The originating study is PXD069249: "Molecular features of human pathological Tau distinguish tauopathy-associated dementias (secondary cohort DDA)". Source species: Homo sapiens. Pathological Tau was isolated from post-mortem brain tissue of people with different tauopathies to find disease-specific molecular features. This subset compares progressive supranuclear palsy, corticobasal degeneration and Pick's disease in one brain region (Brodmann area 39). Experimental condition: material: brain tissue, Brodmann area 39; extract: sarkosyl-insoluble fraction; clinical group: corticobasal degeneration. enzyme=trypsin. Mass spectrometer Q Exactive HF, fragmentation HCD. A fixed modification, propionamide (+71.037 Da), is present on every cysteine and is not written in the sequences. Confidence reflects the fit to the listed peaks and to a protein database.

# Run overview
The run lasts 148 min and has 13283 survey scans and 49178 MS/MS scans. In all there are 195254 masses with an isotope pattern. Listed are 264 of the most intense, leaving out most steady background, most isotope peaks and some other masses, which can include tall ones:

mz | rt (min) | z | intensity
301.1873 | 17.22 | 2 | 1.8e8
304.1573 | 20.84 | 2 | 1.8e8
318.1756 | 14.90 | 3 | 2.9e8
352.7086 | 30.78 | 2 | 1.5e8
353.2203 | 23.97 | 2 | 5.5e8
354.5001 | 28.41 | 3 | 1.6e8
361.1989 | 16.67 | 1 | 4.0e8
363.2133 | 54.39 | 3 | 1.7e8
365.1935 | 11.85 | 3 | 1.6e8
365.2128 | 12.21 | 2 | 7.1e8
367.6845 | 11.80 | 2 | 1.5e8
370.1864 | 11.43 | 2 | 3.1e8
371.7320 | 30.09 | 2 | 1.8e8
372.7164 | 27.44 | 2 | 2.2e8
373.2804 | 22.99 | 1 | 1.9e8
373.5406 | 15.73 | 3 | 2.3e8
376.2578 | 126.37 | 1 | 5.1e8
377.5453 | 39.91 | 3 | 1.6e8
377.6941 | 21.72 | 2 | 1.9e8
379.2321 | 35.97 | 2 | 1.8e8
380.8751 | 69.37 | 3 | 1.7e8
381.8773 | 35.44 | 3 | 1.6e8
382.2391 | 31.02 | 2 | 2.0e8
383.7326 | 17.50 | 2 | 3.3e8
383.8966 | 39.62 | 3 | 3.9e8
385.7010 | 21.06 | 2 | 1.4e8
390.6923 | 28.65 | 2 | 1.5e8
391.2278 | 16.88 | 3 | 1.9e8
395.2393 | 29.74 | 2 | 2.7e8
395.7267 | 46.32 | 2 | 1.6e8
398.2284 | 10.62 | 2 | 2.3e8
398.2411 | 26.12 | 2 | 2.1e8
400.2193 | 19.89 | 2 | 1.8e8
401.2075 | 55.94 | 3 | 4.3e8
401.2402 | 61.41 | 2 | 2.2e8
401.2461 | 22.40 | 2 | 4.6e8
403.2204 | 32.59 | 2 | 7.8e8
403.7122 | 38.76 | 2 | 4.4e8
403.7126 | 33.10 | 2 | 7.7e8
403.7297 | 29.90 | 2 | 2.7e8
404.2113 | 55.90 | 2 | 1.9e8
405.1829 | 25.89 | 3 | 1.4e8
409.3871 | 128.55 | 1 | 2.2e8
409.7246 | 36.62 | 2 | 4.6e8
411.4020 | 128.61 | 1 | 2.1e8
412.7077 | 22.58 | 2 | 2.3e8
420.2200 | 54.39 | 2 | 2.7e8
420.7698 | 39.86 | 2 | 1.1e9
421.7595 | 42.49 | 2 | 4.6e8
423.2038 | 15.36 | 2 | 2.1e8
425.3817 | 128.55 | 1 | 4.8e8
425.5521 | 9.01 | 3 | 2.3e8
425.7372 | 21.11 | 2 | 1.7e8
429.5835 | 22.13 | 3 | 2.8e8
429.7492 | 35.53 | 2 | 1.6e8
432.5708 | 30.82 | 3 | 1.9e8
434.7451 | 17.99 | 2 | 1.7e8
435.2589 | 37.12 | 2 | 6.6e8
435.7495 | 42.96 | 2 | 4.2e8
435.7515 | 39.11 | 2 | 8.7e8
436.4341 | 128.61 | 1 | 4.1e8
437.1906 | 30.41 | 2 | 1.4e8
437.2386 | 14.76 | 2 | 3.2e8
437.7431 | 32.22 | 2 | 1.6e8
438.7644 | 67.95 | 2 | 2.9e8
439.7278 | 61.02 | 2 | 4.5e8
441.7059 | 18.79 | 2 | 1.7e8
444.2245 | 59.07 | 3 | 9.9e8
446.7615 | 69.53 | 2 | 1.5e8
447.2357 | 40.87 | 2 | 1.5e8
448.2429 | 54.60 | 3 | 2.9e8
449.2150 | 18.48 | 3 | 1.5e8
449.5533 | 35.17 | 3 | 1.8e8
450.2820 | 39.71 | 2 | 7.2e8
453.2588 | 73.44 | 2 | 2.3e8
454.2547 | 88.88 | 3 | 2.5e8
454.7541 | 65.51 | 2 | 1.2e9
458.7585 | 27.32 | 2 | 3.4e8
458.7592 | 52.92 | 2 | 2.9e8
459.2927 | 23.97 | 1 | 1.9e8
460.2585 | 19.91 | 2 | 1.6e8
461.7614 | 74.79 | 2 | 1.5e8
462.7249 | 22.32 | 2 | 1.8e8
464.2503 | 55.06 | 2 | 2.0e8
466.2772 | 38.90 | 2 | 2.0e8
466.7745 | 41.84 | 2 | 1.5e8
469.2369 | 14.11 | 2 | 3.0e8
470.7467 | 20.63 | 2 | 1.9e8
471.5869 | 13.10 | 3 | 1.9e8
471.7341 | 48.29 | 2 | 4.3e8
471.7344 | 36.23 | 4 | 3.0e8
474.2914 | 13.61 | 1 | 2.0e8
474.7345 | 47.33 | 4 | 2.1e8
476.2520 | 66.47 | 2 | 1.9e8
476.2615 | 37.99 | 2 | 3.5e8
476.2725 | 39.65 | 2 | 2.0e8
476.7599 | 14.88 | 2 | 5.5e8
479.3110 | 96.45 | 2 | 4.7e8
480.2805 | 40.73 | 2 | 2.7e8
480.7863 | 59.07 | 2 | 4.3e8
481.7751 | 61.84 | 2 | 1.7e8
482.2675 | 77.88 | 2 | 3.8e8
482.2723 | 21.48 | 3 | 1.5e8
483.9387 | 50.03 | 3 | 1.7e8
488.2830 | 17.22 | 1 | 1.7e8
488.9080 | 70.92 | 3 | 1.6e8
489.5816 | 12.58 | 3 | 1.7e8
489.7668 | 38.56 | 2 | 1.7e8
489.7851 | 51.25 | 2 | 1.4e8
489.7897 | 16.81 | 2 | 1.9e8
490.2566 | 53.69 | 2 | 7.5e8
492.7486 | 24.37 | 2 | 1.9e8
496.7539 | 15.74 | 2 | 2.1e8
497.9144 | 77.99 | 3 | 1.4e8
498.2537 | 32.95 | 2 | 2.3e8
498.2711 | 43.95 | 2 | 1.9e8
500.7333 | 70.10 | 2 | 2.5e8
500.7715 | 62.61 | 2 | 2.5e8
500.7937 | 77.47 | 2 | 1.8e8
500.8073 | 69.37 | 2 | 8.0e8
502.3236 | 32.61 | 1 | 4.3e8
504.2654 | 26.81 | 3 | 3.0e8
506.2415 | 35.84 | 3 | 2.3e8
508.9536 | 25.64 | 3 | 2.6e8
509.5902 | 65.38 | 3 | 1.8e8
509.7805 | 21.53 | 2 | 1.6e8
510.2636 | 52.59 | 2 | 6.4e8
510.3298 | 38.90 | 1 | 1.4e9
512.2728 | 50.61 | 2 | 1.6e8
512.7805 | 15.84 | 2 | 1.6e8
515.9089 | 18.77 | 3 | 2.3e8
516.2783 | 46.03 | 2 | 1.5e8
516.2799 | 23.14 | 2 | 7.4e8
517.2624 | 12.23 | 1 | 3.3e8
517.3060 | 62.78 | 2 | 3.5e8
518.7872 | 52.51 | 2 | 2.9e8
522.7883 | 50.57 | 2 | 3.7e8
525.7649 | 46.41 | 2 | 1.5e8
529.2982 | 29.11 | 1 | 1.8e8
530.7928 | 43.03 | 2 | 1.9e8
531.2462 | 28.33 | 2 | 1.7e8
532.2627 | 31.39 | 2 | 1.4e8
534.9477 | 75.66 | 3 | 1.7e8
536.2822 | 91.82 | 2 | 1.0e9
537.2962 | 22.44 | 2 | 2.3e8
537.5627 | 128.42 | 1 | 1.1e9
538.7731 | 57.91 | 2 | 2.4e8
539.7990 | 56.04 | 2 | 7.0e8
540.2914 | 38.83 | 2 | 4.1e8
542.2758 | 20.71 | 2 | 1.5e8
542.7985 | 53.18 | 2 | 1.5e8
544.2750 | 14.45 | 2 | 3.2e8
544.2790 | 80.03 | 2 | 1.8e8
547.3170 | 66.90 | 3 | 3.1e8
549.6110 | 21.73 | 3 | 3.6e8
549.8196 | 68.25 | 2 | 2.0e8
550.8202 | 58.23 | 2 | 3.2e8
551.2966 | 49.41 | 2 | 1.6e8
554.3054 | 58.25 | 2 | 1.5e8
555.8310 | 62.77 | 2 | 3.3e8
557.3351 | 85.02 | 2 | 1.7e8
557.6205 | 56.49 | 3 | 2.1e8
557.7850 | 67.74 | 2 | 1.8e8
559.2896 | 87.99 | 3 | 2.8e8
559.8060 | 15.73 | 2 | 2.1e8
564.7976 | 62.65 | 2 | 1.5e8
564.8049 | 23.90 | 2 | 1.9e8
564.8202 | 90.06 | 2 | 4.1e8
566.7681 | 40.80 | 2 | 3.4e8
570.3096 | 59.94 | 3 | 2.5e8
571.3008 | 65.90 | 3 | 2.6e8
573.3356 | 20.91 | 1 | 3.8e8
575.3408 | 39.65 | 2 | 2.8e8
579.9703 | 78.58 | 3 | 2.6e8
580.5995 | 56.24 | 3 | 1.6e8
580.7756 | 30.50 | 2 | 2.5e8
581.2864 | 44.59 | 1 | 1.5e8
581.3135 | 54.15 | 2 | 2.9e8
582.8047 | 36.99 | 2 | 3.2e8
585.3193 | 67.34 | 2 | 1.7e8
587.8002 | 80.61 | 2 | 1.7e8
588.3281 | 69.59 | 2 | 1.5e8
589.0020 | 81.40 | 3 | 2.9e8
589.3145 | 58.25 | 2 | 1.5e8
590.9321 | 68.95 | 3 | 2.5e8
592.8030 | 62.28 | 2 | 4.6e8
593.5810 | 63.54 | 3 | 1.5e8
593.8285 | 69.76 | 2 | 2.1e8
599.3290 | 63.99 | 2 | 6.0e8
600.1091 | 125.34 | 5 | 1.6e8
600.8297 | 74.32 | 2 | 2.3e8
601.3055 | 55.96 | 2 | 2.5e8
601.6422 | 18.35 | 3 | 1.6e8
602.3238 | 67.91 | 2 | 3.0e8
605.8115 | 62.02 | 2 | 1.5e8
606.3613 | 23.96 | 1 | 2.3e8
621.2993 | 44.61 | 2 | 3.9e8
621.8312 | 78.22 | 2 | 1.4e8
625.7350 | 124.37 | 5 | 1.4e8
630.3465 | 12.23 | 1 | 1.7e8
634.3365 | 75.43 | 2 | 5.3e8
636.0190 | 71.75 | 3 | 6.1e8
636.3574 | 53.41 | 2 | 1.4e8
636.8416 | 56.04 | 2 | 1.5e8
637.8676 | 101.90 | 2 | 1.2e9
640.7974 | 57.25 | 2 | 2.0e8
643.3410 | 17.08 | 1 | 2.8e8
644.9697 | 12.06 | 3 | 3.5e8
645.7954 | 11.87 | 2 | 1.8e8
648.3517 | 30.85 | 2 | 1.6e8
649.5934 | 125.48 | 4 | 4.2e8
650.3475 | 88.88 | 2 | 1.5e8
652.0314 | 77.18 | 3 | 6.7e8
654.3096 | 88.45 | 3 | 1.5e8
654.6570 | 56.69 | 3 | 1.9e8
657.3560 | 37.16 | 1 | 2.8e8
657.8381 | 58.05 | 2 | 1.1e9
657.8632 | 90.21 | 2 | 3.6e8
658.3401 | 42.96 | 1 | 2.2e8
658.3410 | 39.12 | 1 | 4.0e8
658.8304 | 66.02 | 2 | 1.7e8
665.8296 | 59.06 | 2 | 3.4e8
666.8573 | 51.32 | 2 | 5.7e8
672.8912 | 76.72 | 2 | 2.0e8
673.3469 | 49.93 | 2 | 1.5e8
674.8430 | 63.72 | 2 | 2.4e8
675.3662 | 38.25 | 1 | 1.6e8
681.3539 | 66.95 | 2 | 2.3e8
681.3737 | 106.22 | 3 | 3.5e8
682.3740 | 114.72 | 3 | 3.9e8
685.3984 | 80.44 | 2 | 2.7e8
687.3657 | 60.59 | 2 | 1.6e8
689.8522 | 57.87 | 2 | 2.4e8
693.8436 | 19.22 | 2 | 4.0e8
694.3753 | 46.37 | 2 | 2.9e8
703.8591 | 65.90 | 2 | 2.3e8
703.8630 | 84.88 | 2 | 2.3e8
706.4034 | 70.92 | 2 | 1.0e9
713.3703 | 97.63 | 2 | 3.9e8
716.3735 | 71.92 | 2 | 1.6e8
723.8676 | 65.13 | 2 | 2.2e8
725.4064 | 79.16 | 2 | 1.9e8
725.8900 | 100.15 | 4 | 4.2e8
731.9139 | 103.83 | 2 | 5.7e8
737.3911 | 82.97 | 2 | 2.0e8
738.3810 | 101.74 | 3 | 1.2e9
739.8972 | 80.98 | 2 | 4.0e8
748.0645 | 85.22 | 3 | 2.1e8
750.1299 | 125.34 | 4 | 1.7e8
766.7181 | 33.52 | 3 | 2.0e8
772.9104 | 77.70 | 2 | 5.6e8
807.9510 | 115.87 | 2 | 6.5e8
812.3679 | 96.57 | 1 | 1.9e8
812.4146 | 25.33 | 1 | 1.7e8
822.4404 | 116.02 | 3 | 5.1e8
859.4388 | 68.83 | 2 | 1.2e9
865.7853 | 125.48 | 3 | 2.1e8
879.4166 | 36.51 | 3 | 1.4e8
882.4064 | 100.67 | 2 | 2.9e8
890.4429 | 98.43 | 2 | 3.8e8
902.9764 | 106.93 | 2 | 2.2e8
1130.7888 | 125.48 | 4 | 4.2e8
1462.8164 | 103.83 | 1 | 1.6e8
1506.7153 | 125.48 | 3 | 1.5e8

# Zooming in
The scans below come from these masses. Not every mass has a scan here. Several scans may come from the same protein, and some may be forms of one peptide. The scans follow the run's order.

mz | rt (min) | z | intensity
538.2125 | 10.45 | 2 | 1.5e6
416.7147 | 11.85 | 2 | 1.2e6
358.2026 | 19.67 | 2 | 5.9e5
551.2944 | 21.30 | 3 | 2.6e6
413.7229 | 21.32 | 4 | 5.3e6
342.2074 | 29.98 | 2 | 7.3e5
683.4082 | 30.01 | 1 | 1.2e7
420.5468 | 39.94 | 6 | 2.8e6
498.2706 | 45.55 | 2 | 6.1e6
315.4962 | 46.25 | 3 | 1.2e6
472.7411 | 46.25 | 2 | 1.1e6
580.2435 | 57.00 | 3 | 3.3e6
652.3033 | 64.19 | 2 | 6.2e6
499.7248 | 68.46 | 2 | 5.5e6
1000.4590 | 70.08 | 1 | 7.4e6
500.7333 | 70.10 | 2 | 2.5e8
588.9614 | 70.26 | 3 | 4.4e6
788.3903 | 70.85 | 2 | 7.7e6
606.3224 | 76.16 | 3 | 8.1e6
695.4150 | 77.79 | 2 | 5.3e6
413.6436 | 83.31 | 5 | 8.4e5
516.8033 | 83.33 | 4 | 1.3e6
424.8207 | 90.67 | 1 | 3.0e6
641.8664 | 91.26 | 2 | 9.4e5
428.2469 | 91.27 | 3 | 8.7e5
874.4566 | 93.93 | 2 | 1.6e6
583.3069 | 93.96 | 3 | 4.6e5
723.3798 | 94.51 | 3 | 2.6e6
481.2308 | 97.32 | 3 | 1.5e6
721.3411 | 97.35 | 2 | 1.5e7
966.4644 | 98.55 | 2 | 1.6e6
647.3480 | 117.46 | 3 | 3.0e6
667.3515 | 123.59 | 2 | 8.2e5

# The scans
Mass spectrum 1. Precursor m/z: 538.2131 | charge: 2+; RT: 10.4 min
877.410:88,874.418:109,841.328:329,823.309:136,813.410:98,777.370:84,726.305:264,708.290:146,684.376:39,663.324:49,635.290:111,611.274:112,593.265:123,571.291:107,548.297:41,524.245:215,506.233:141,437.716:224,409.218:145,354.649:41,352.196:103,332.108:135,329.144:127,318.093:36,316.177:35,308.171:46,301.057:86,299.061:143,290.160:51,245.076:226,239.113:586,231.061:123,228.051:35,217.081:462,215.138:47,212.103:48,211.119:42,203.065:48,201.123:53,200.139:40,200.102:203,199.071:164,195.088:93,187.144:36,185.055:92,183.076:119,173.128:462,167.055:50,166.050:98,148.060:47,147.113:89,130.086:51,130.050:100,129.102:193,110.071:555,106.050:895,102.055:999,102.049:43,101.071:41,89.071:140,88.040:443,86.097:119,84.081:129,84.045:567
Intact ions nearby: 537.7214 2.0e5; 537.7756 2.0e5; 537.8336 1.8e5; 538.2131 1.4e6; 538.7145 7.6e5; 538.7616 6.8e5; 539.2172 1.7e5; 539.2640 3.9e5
Peptide candidates: unidentified

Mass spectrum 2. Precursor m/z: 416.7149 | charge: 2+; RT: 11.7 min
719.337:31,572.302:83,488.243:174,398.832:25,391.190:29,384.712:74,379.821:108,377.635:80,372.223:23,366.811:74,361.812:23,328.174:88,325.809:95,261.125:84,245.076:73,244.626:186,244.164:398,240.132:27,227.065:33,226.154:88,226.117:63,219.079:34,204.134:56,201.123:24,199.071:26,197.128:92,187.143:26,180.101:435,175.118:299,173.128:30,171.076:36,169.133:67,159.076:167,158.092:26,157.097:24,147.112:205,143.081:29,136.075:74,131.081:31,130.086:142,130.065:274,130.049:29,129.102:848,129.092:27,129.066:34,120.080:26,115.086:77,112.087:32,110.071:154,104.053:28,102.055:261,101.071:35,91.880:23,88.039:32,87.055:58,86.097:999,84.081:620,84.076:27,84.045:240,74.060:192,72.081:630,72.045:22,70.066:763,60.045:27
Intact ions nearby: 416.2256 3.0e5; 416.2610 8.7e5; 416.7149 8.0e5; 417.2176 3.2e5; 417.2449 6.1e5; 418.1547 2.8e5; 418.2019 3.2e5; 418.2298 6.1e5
Peptide candidates: {"LM(ox)AEGAPK": "confident"}
Fragment matches:
imm(P): 70.066
imm(E-H2O): 84.045
imm(K-NH3): 84.081
imm(L/I): 86.097
imm(E): 102.055
imm(M): 104.053
y1-H2O: 129.102
y1-NH3: 130.086
y1: 147.112
b2-CH4SO: 197.128
int GAP: 226.117
y2-H2O: 226.154
y2: 244.164
b2: 261.125
y4: 372.223
precursor-CH4SO^2+: 384.712
y6: 572.302
y7: 719.337

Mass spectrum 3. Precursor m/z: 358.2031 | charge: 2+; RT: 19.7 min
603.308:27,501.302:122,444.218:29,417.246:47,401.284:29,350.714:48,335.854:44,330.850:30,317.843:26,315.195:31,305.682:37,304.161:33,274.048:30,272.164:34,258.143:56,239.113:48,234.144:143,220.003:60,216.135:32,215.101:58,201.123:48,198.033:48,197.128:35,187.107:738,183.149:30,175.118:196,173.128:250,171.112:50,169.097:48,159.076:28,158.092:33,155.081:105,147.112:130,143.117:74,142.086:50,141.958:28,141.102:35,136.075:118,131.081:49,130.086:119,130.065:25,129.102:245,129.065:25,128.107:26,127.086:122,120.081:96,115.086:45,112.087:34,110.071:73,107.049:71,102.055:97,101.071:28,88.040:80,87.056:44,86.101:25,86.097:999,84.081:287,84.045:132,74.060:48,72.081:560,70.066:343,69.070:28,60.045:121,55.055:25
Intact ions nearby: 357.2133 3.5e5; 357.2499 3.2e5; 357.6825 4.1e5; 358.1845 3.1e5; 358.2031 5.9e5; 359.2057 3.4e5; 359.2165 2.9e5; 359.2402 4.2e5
Peptide candidates: {"DVGPLSK": "leaning"}
Fragment matches:
imm(S): 60.045
imm(P): 70.066
imm(V): 72.081
imm(K-NH3): 84.081
imm(L/I): 86.097
a1: 88.040
int GP-CO: 127.086
y1-H2O: 129.102
y1-NH3: 130.086
y1: 147.112
int GP: 155.081
int LS-CO: 173.128
a2: 187.107
int LS: 201.123
b2: 215.101
y2-H2O: 216.135
y2: 234.144
y5: 501.302

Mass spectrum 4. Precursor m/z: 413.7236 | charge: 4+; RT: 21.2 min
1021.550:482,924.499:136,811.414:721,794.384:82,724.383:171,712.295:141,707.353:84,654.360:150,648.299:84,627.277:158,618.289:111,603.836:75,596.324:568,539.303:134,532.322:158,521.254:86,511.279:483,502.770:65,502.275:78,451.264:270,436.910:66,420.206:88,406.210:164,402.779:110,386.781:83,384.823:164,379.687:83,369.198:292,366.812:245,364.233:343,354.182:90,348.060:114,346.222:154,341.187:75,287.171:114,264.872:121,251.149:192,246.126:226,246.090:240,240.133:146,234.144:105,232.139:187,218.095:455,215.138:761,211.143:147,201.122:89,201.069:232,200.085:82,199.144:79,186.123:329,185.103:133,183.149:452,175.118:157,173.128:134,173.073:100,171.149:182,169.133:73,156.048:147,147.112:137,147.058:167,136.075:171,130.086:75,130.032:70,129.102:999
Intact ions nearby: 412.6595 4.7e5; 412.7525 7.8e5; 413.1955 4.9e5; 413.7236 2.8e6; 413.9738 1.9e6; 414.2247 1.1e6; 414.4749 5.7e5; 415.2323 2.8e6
Peptide candidates: {"ACVTGKPISQGGIHGR": "confident"}
Fragment matches:
y1: 175.118
y3^2+: 185.103
a2: 218.095
y2: 232.139
b2: 246.090
int TGK: 287.171
y10^3+: 341.187
y7-NH3^2+: 354.182
y3: 369.198
y8^2+: 406.210
y10-H2O^2+: 502.275
y10-NH3^2+: 502.770
y10^2+: 511.279
y5: 539.303
y6: 596.324
y12^2+: 603.836
y13^2+: 654.360
y7-NH3: 707.353
y7: 724.383
y8-NH3: 794.384
y8: 811.414
y9: 924.499
y10: 1021.550

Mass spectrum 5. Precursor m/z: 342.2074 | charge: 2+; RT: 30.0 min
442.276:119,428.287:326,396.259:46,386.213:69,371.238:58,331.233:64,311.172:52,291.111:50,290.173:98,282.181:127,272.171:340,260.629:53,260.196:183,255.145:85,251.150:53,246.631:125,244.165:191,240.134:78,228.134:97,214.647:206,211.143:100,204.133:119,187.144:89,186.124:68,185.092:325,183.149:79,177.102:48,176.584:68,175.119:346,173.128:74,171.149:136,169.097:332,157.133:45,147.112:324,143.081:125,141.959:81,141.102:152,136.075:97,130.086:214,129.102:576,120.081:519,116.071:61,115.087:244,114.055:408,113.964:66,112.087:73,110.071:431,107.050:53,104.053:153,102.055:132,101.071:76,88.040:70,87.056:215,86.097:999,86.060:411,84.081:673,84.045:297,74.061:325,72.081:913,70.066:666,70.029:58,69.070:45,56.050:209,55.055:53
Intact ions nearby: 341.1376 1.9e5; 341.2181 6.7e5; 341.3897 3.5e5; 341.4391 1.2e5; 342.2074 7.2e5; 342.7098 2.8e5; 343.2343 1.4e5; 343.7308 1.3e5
Peptide candidates: {"(ac)-AAAPALK": "confident"}
Fragment matches:
imm(P): 70.066
imm(K-NH3): 84.081
a1: 86.060
imm(L/I): 86.097
b1: 114.055
y1-H2O: 129.102
y1-NH3: 130.086
y1: 147.112
b2: 185.092
y4^2+: 214.647
a3: 228.134
int AAP: 240.134
y2: 260.196
int PAL: 282.181
int AAPA: 311.172
y3: 331.233
y4: 428.287

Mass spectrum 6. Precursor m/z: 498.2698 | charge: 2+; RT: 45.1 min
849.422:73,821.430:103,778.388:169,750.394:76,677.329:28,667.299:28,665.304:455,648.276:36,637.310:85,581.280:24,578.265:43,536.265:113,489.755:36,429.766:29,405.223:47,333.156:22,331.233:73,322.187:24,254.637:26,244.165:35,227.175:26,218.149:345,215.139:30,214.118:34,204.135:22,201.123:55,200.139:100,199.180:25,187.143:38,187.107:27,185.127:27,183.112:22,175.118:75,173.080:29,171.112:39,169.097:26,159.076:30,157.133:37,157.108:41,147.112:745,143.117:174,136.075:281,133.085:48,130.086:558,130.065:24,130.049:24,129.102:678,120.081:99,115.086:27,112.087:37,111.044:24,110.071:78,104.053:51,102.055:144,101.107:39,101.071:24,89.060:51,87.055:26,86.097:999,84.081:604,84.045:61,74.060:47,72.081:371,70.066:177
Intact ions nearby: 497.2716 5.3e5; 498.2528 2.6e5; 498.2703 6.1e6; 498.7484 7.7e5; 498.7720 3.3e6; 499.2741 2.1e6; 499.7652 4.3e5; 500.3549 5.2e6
Peptide candidates: {"RFTMELAK": "confident"}
Fragment matches:
imm(T): 74.060
imm(E-H2O): 84.045
imm(K-NH3): 84.081
imm(L/I): 86.097
imm(K): 101.107
imm(E): 102.055
imm(M): 104.053
imm(R-NH3): 112.087
imm(F): 120.081
y1-H2O: 129.102
y1-NH3: 130.086
y1: 147.112
int LA-CO: 157.133
int LA: 185.127
y2-H2O: 200.139
y2-NH3: 201.123
y2: 218.149
y3: 331.233
b5^2+: 333.156
b3: 405.223
precursor-NH3^2+: 489.755
b4: 536.265
a5: 637.310
b5-NH3: 648.276
b5: 665.304
a6: 750.394
b6: 778.388
a7: 821.430
b7: 849.422

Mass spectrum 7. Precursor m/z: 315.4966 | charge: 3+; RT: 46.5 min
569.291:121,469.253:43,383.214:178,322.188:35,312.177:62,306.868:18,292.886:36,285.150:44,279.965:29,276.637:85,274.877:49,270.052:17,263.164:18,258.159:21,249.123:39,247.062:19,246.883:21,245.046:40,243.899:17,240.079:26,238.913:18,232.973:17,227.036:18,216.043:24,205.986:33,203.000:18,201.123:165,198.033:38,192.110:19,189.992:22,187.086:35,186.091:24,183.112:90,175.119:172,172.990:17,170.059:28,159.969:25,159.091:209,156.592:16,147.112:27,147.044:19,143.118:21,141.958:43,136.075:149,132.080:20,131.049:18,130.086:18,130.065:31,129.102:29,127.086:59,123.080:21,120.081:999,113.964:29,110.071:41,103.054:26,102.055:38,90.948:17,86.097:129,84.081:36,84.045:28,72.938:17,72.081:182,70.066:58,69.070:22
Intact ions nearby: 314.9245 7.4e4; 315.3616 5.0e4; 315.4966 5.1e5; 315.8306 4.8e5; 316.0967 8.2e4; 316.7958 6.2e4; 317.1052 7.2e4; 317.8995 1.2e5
Peptide candidates: {"FEVWAHR": "fairly confident"}
Fragment matches:
imm(V): 72.081
imm(E-H2O): 84.045
imm(E): 102.055
imm(H): 110.071
imm(F): 120.081
y2^2+: 156.592
imm(W): 159.091
y1: 175.119
y3^2+: 192.110
a2: 249.123
y4-NH3^2+: 276.637
y4^2+: 285.150
y2: 312.177
y3: 383.214
y4: 569.291

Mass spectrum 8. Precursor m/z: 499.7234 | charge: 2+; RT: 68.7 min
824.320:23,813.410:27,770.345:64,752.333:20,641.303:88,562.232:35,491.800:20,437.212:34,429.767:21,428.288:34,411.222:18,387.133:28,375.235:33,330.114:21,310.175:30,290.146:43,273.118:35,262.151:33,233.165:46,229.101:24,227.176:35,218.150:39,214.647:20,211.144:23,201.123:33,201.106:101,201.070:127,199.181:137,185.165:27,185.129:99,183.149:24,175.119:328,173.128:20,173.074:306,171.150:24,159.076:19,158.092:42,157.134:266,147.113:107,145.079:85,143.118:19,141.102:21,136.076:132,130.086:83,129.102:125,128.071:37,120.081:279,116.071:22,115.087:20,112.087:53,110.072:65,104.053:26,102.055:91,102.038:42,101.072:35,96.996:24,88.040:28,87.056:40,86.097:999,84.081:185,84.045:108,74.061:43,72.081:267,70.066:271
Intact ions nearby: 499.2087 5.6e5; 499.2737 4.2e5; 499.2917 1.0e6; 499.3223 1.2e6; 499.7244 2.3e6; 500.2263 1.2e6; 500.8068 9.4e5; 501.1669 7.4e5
Peptide candidates: no peptide assigned

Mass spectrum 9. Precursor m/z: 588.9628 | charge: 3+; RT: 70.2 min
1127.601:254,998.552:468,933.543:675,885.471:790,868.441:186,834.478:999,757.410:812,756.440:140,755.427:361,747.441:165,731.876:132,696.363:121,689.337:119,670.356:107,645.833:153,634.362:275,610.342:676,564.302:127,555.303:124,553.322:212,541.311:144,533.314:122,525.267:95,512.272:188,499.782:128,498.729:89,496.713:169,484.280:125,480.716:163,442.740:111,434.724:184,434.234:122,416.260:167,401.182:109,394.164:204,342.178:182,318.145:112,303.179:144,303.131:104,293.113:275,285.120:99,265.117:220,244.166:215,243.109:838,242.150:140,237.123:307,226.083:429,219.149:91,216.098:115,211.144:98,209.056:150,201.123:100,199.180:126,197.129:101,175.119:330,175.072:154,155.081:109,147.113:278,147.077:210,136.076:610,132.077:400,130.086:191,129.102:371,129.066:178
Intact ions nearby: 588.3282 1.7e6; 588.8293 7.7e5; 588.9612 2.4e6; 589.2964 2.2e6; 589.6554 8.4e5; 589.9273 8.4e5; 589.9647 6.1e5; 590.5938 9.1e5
Peptide candidates: {"SSQATYEIQFGHLQR": "confident"}
Fragment matches:
imm(Y): 136.076
a2: 147.077
b2: 175.072
y1: 175.119
b3-H2O: 285.120
b3: 303.131
y2: 303.179
int TYE: 394.164
y3: 416.260
y7-NH3^2+: 434.724
y8^2+: 499.782
y4: 553.322
y9-H2O^2+: 555.303
y9^2+: 564.302
y5: 610.342
y10^2+: 645.833
y11^2+: 696.363
y12^2+: 731.876
y6: 757.410
y7-NH3: 868.441
y7: 885.471
y8: 998.552
y9: 1127.601

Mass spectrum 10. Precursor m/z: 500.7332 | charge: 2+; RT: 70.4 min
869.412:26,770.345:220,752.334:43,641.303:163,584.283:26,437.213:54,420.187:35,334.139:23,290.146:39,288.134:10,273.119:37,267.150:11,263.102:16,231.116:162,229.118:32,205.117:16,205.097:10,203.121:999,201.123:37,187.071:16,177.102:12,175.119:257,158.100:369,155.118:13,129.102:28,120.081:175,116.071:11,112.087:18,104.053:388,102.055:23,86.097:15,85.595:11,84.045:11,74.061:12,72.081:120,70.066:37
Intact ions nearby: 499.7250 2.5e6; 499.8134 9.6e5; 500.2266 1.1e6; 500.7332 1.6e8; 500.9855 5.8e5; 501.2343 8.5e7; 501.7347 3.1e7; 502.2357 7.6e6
Peptide candidates: {"MVEGFFDR": "confident"}
Fragment matches:
imm(V): 72.081
imm(E-H2O): 84.045
imm(E): 102.055
imm(M): 104.053
imm(R-NH3): 112.087
imm(F): 120.081
y1: 175.119
int GF-CO: 177.102
int EG: 187.071
int VE-CO: 201.123
a2: 203.121
int GF: 205.097
int VE: 229.118
b2: 231.116
int FD: 263.102
y2-NH3: 273.119
y2: 290.146
int EGF: 334.139
y3-NH3: 420.187
y3: 437.213
y4: 584.283
y5: 641.303
y6-H2O: 752.334
y6: 770.345
y7: 869.412

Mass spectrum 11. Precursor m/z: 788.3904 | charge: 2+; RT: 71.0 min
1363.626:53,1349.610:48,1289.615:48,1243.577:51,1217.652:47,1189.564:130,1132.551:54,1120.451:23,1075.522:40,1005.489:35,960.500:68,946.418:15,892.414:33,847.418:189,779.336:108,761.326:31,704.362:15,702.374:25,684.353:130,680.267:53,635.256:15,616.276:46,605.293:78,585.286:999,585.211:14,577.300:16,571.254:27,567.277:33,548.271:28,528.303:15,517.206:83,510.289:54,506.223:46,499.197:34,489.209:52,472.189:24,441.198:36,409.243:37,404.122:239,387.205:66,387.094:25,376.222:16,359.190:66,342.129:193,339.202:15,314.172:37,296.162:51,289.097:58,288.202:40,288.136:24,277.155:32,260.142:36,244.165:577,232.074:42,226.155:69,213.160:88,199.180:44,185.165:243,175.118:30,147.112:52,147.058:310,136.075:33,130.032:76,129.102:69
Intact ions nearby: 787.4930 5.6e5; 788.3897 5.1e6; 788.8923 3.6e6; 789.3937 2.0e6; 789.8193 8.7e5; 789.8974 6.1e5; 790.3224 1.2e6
Peptide candidates: {"VLCGGDIYVPEDPK": "confident"}
Fragment matches:
y1-H2O: 129.102
imm(Y): 136.075
y1: 147.112
a2: 185.165
b2: 213.160
y2-H2O: 226.155
int CG: 232.074
y2: 244.165
int LC-CO: 260.142
int IY: 277.155
int LC: 288.136
int CGG: 289.097
int PED: 342.129
y3: 359.190
int IYV: 376.222
b3: 387.205
int CGGD: 404.122
int VPED: 441.198
y5-H2O: 567.277
y5: 585.286
b6: 616.276
y6: 684.353
y7: 847.418
b8: 892.414
y8: 960.500
y9: 1075.522
y10: 1132.551
y11: 1189.564
y12: 1363.626

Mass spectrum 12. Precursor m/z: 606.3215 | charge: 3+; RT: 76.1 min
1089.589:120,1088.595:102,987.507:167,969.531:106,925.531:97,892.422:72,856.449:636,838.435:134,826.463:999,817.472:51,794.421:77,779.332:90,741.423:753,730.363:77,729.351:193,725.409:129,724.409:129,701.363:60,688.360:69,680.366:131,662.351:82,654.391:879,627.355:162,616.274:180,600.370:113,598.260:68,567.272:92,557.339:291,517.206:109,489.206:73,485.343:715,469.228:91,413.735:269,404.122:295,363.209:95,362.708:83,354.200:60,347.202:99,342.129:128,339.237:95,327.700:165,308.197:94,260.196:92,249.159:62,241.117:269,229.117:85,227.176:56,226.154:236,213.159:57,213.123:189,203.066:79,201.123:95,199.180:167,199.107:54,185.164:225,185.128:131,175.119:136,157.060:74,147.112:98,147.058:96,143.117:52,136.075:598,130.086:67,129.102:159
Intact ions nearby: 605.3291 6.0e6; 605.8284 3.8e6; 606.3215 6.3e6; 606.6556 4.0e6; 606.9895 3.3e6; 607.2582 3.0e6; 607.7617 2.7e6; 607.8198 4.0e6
Against scan 11, this peptide measures about 241.18 Da heavier. Recurring here: that scan's b2, b6, b8 and y1. Shifted by that mass: scan 11's y2 to 485.343 (y4 here), y3 to 600.370 (y5 here), y5 to 826.463 (y7 here), y6 to 925.531 (y8 here), y7 to 1088.595 (y9 here).
Peptide candidates: {"VLCGGDIYVPEDPKLK": "confident"}
Fragment matches:
y1-H2O: 129.102
y1-NH3: 130.086
imm(Y): 136.075
y1: 147.112
a2: 185.164
b2: 213.159
y2: 260.196
int PKL: 339.237
int PED: 342.129
int CGGD: 404.122
y7^2+: 413.735
y4: 485.343
int PEDPK: 567.272
b6-H2O: 598.260
y5: 600.370
b6: 616.274
a7: 701.363
b7: 729.351
y7: 826.463
b8: 892.422
y8: 925.531
y9: 1088.595

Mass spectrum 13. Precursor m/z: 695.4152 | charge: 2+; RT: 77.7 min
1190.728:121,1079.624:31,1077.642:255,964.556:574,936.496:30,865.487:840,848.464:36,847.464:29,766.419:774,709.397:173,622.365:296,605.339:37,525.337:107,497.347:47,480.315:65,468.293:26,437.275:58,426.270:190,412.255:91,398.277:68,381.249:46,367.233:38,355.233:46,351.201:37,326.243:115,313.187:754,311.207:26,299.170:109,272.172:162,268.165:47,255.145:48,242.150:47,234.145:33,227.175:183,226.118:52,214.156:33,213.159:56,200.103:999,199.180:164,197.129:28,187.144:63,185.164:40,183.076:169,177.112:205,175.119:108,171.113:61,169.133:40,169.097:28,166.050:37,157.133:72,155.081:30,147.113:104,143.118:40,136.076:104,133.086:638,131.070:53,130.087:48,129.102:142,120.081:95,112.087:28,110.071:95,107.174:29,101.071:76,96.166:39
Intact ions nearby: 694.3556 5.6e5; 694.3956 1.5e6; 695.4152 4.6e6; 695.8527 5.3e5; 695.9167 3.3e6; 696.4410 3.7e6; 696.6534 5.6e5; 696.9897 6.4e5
Peptide candidates: {"AQLLVVGSPGPVPR": "confident"}
Fragment matches:
imm(Q): 101.071
imm(R-NH3): 112.087
int PG: 155.081
int PV-CO: 169.133
y1: 175.119
b2-NH3: 183.076
int LV-CO: 185.164
int PV: 197.129
int LL-CO: 199.180
b2: 200.103
int LV: 213.159
int QL-CO: 214.156
int LL: 227.175
int QL: 242.150
y2-NH3: 255.145
y2: 272.172
b3: 313.187
int LLV: 326.243
int PGPV: 351.201
int QLL: 355.233
a4: 398.277
b4: 426.270
y4: 468.293
a5: 497.347
b5: 525.337
y6-NH3: 605.339
y6: 622.365
y7: 709.397
y8: 766.419
y9-NH3: 848.464
y9: 865.487
y10: 964.556
y11: 1077.642
y12: 1190.728

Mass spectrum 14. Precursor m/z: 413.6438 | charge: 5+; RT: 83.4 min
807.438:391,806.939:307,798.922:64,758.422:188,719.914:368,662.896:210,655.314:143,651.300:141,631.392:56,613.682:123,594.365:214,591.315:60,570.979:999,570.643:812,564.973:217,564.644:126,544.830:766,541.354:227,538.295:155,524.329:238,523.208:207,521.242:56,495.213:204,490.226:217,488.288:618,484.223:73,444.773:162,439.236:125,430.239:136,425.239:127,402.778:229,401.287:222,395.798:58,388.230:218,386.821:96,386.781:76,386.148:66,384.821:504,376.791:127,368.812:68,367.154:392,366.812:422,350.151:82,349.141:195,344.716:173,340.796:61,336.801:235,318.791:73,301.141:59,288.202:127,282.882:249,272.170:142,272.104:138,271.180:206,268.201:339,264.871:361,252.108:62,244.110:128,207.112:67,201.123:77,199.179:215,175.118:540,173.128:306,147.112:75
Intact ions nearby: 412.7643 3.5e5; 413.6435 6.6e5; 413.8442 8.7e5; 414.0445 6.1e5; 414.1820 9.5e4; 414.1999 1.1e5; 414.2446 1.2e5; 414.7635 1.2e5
Peptide candidates: {"IIKPCNHVLSLSFPIRR": "confident"}
Fragment matches:
int LS-CO: 173.128
y1: 175.118
a2: 199.179
int LS: 201.123
int PC-CO: 244.110
int NH: 252.108
y4^2+: 271.180
int PC: 272.104
y5^2+: 344.716
int PCN: 386.148
y6^2+: 388.230
b7^2+: 439.236
y7^2+: 444.773
y8^2+: 488.288
int PCNH: 523.208
y4-NH3: 524.329
y13^3+: 538.295
y4: 541.354
y9^2+: 544.830
y14^3+: 570.643
y14^3+ M+1: 570.979
y10^2+: 594.365
y11^2+: 662.896
y12^2+: 719.914
y6-NH3: 758.422
y13^2+: 806.939
y13^2+ M+1: 807.438

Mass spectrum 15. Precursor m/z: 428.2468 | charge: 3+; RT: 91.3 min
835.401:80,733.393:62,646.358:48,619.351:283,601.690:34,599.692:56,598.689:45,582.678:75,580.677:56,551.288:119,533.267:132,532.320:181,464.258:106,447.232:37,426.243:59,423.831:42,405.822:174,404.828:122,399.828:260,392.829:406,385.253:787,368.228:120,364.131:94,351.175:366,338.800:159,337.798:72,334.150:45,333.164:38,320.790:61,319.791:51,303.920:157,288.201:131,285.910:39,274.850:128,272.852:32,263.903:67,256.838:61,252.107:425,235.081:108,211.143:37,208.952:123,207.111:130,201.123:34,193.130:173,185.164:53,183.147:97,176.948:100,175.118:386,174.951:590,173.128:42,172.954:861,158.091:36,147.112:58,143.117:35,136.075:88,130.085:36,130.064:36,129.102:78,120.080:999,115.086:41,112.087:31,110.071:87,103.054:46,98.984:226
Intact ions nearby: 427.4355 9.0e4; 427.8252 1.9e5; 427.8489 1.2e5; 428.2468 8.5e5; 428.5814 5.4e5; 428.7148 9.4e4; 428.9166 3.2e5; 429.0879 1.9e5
Peptide candidates: {"NHVLSLSFPIR": "confident"}
Fragment matches:
imm(H): 110.071
imm(R-NH3): 112.087
imm(F): 120.080
y1-NH3: 158.091
int LS-CO: 173.128
y1: 175.118
int PI-CO: 183.147
y3^2+: 193.130
int LS: 201.123
int PI: 211.143
b2-NH3: 235.081
b2: 252.107
y2: 288.201
b3-H2O: 333.164
b3-NH3: 334.150
b3: 351.175
y3-NH3: 368.228
y3: 385.253
b4-NH3: 447.232
b4: 464.258
y4: 532.320
b5: 551.288
y5: 619.351
b6-H2O: 646.358
b7-H2O: 733.393

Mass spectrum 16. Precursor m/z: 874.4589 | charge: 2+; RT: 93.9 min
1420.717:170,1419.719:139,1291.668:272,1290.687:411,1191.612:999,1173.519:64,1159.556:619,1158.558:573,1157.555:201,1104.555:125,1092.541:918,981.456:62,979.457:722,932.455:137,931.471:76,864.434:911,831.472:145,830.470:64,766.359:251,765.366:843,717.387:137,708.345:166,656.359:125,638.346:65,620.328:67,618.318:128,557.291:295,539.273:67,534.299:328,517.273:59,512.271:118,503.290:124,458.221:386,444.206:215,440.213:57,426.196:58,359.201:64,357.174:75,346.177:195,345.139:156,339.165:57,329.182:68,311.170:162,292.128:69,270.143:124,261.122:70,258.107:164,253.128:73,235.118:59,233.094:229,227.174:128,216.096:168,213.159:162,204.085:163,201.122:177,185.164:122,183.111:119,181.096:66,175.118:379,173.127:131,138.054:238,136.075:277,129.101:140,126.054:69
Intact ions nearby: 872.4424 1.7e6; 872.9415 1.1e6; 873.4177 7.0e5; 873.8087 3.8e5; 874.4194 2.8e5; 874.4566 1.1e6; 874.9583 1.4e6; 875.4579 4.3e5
Peptide candidates: {"LSQEVVLDVGCPYVR": "confident"}
Fragment matches:
imm(Y): 136.075
a2: 173.127
y1: 175.118
b2-H2O: 183.111
int VL-CO: 185.164
b2: 201.122
int VL: 213.159
int SQ: 216.096
int QE: 258.107
int PY: 261.122
b3-H2O: 311.170
b3: 329.182
int QEV-H2O: 339.165
int SQE: 345.139
int QEV: 357.174
b4-H2O: 440.213
int SQEV: 444.206
b4: 458.221
y4-NH3: 517.273
y4: 534.299
b5-H2O: 539.273
b5: 557.291
b6-H2O: 638.346
b6: 656.359
y5: 708.345
y6: 765.366
y7: 864.434
y8: 979.457
y9: 1092.541
y10: 1191.612
y11: 1290.687
y12: 1419.719
y12 M+1: 1420.717

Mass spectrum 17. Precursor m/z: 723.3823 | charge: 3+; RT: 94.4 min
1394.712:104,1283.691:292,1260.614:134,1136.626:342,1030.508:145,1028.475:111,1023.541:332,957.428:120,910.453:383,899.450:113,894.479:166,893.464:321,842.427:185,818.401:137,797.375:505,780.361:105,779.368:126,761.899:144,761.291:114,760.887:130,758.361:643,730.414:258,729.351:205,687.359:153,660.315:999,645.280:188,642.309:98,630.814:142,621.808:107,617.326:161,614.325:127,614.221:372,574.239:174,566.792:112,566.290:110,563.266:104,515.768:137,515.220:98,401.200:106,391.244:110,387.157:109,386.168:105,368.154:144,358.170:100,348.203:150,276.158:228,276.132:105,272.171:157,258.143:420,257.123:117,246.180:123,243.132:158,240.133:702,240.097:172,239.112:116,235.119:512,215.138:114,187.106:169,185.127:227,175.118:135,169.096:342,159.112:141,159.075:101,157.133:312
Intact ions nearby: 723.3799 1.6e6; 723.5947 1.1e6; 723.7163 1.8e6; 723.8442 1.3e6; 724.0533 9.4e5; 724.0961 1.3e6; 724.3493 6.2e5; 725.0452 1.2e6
Peptide candidates: {"VSALEEQQFLIIHPTADEK": "confident"}
Fragment matches:
int AL-CO: 157.133
int SA: 159.075
a2: 159.112
b2-H2O: 169.096
int AL: 185.127
b2: 187.106
int LE-CO: 215.138
int HP: 235.119
b3-H2O: 240.133
int LE: 243.132
int QQ: 257.123
b3: 258.143
int QF: 276.132
int IHP: 348.203
int EQQ-H2O: 368.154
int EQQ: 386.168
int SALE: 401.200
y5: 563.266
y6-H2O: 642.309
y6: 660.315
y13-NH3^2+: 761.899
y7-H2O: 779.368
y7: 797.375
y15^2+: 899.450
y8: 910.453
y9: 1023.541
y10: 1136.626
y11: 1283.691
y12-NH3: 1394.712

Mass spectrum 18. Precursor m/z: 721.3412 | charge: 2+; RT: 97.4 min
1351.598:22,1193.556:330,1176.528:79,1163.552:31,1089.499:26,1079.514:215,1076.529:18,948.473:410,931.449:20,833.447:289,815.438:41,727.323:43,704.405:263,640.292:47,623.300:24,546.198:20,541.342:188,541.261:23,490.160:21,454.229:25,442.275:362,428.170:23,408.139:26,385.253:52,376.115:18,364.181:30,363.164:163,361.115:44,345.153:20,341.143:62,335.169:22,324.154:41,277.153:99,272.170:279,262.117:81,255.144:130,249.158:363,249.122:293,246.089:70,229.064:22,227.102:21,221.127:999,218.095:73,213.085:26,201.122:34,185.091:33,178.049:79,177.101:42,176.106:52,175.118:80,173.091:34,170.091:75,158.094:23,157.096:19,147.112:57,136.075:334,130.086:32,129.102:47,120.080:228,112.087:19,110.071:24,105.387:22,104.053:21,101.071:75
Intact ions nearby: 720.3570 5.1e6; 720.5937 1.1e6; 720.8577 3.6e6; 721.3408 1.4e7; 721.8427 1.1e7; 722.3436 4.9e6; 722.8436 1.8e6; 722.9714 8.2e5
Peptide candidates: {"TFNMDEYVGLPR": "confident"}
Fragment matches:
imm(M): 104.053
imm(R-NH3): 112.087
imm(F): 120.080
int VG-CO: 129.102
imm(Y): 136.075
int VG: 157.096
y1-NH3: 158.094
y1: 175.118
int NM-CO: 218.095
a2: 221.127
int NM: 246.089
b2: 249.122
y2-NH3: 255.144
int FN: 262.117
y2: 272.170
a3: 335.169
b3-H2O: 345.153
int NMD: 361.115
b3: 363.164
int MDE: 376.115
y3: 385.253
int DEY: 408.139
y4: 442.275
int NMDE: 490.160
y5: 541.342
y6: 704.405
y7-H2O: 815.438
y7: 833.447
y8-NH3: 931.449
y8: 948.473
y9: 1079.514
y10-NH3: 1176.528
y10: 1193.556

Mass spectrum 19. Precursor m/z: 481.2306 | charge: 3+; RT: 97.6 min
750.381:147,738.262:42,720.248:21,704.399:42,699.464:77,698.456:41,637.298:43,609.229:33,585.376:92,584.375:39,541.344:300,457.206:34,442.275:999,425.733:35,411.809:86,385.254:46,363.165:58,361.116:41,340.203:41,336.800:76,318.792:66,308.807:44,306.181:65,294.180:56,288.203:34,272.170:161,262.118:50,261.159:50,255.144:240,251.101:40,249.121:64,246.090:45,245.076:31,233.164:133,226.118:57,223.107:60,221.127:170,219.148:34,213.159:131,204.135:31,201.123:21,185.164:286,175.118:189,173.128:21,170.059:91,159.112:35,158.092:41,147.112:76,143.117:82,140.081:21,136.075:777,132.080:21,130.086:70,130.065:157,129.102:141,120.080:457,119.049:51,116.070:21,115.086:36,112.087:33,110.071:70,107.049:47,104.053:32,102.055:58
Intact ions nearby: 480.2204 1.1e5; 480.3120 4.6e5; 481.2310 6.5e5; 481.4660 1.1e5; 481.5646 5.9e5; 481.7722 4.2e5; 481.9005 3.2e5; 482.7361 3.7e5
The same neutral mass as scan 18, in a different charge state and at about the same time. Recurring here: scan 18's b2, b3, y1, y2, y3, y4, y5 and y6.
Peptide candidates: {"TFNMDEYVGLPR": "confident"}
Fragment matches:
imm(E): 102.055
imm(M): 104.053
imm(R-NH3): 112.087
imm(F): 120.080
imm(Y): 136.075
y1-NH3: 158.092
y1: 175.118
a2: 221.127
int DE: 245.076
int NM: 246.090
b2: 249.121
y2-NH3: 255.144
int FN: 262.118
y2: 272.170
int NMD: 361.116
b3: 363.165
y3: 385.254
y4: 442.275
y5: 541.344
b5: 609.229
y6: 704.399
b6: 738.262

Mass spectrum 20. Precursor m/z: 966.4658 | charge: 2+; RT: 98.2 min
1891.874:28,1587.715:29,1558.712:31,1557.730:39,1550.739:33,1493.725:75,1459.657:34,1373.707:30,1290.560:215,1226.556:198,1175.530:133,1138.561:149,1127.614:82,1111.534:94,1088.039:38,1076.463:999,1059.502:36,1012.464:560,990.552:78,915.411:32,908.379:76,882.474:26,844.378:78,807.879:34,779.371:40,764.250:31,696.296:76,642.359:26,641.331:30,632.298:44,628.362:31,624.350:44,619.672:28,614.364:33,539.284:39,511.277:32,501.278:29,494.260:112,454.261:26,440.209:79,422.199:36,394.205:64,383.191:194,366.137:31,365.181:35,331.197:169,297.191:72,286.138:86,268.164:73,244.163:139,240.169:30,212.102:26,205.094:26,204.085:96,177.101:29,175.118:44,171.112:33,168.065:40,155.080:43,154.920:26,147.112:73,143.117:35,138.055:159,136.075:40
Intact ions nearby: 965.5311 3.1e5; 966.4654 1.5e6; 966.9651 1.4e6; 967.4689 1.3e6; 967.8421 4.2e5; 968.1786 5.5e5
Peptide candidates: {"GFIGPGIDVPAPDM(ox)STGER": "tentative"}
Fragment matches:
y1: 175.118
a2: 177.101
b2: 205.094
int GPG: 212.102
int IGP: 268.164
int GID: 286.138
int PGID: 383.191
a7: 614.364
b7-H2O: 624.350
y6-CH4SO: 632.298
b7: 642.359
y6: 696.296
y15^2+: 779.371
y16^2+: 807.879
y8-CH4SO: 844.378
y8: 908.379
y9-CH4SO: 915.411
y10-CH4SO: 1012.464
y10: 1076.463
y11-CH4SO: 1111.534
y11: 1175.530
y12-CH4SO: 1226.556
y12: 1290.560
y15-CH4SO: 1493.725
y16-CH4SO: 1550.739
y15: 1557.730

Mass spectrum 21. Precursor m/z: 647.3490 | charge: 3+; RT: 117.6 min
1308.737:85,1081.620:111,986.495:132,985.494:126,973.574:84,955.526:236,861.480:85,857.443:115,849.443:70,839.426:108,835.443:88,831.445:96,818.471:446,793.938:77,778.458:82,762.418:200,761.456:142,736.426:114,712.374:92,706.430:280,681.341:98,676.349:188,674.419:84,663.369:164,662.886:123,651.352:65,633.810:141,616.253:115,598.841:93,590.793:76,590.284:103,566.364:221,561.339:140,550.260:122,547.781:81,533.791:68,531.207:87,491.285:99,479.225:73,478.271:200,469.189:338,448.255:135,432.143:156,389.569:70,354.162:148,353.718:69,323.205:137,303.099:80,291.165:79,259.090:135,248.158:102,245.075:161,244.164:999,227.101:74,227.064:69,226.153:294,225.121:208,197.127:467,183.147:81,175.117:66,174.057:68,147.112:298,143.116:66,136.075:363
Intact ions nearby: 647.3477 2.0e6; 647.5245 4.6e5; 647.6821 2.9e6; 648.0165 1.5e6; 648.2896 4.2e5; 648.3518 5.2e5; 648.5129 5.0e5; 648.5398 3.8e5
Peptide candidates: {"ELE(-h2o)DFKLQHGSILGFPK": "tentative", "ELED(-h2o)FKLQHGSILGFPK": "doubtful", "E(-h2o)LEDFKLQHGSILGFPK": "doubtful"}
Fragment matches (best match):
y1: 147.112
b2-H2O: 225.121
y2-H2O: 226.153
int E(-h2o)D: 227.064
y2: 244.164
b3: 354.162
y4: 448.255
b4: 469.189
y9^2+: 478.271
y10-NH3^2+: 533.791
y5: 561.339
b10^2+: 590.284
y11^2+: 598.841
b5: 616.253
b11^2+: 633.810
y12^2+: 662.886
y6: 674.419
b12-H2O^2+: 681.341
y13^2+: 736.426
y7: 761.456
y14^2+: 793.938
y8: 818.471
b7-H2O: 839.426
y15^2+: 849.443
b7: 857.443
y9: 955.526
b8: 985.494
b8 M+1: 986.495

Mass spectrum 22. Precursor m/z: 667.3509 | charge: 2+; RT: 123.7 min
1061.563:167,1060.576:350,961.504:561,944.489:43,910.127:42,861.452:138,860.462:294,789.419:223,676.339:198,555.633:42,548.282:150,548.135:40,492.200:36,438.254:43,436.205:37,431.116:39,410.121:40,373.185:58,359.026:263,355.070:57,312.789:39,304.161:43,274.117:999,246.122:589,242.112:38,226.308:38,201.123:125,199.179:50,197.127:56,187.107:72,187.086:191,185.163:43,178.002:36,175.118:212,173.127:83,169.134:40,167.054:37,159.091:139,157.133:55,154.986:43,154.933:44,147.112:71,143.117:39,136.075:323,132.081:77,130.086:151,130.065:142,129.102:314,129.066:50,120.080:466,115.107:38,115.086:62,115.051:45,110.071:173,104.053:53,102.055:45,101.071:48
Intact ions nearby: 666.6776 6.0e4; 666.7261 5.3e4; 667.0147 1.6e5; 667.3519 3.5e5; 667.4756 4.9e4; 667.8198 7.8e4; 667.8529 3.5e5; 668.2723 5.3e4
Peptide candidates: {"SWVTALQLMER": "confident"}
Fragment matches:
imm(Q): 101.071
imm(E): 102.055
imm(M): 104.053
imm(W): 159.091
int VT-CO: 173.127
y1: 175.118
int VT: 201.123
a2: 246.122
b2: 274.117
y2: 304.161
b3: 373.185
y4: 548.282
y5: 676.339
y6: 789.419
y7: 860.462
y8-NH3: 944.489
y8: 961.504
y9: 1060.576

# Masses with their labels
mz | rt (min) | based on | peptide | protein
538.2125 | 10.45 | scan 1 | unknown | -
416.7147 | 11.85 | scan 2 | LM(ox)AEGAPK | L1CAM
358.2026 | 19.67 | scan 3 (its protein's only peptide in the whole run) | DVGPLSK (uncertain) | EPHA4 (or a close relative), if the peptide is right (rests on one peptide)
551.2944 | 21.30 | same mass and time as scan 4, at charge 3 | ACVTGKPISQGGIHGR | GLUD1 (or a close relative)
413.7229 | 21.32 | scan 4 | ACVTGKPISQGGIHGR | GLUD1 (or a close relative)
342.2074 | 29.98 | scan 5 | (ac)-AAAPALK | MAN2C1
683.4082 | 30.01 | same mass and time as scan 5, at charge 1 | (ac)-AAAPALK | MAN2C1
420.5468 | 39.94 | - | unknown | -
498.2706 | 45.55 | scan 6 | RFTMELAK | GLUD1 (or a close relative)
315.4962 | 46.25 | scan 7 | FEVWAHR | MAN2C1
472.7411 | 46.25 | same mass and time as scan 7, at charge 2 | FEVWAHR | MAN2C1
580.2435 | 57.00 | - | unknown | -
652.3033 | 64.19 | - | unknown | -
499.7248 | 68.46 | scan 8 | unknown | -
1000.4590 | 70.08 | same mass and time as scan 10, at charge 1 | MVEGFFDR | GLUD1 (or a close relative)
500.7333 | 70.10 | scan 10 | MVEGFFDR | GLUD1 (or a close relative)
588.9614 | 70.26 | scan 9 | SSQATYEIQFGHLQR | MAN2C1
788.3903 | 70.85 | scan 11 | VLCGGDIYVPEDPK | ALDH9A1
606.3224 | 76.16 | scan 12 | VLCGGDIYVPEDPKLK | ALDH9A1
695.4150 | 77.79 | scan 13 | AQLLVVGSPGPVPR | L1CAM
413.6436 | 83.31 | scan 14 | IIKPCNHVLSLSFPIRR | GLUD1 (or a close relative)
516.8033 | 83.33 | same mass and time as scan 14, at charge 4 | IIKPCNHVLSLSFPIRR | GLUD1 (or a close relative)
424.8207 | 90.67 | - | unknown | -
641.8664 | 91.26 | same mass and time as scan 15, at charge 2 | NHVLSLSFPIR | GLUD1 (or a close relative)
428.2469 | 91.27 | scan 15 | NHVLSLSFPIR | GLUD1 (or a close relative)
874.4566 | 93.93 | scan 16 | LSQEVVLDVGCPYVR | MAN2C1
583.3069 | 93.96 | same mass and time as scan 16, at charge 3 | LSQEVVLDVGCPYVR | MAN2C1
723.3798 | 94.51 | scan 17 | VSALEEQQFLIIHPTADEK | DPP6
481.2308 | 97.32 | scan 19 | TFNMDEYVGLPR | GNPDA1 (or a close relative)
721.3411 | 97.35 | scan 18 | TFNMDEYVGLPR | GNPDA1 (or a close relative)
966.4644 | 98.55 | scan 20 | GFIGPGIDVPAPDM(ox)STGER (only a guess) | GLUD1, if the peptide is right
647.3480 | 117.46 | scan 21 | ELE(-h2o)DFKLQHGSILGFPK (site uncertain) | GLUD1 (or a close relative)
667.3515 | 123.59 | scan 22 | SWVTALQLMER | MAN2C1

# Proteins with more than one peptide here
- Scans 2 and 13: 2 peptides of Neural cell adhesion molecule L1 (L1CAM, P32004). These scans cover residues 130-137 and 604-617 of its 1257 residues.
- Scans 4, 6, 10, 14, 15 and 21: 6 peptides of Glutamate dehydrogenase 1, mitochondrial (GLUD1, P00367). These scans cover residues 69-76, 108-124, 204-211, 253-268 and 347-363 of its 558 residues. Each could also come from a close relative. Scan 20 may belong here too.
- Scans 5, 7, 9, 16 and 22: 5 peptides of Alpha-mannosidase 2C1 (MAN2C1, Q9NTJ4). These scans cover residues 2-8, 279-289, 783-797, 821-835 and 848-854 of its 1040 residues.
- Scans 11 and 12: 2 peptides of 4-trimethylaminobutyraldehyde dehydrogenase (ALDH9A1, P49189). These scans cover residues 353-368 of its 494 residues.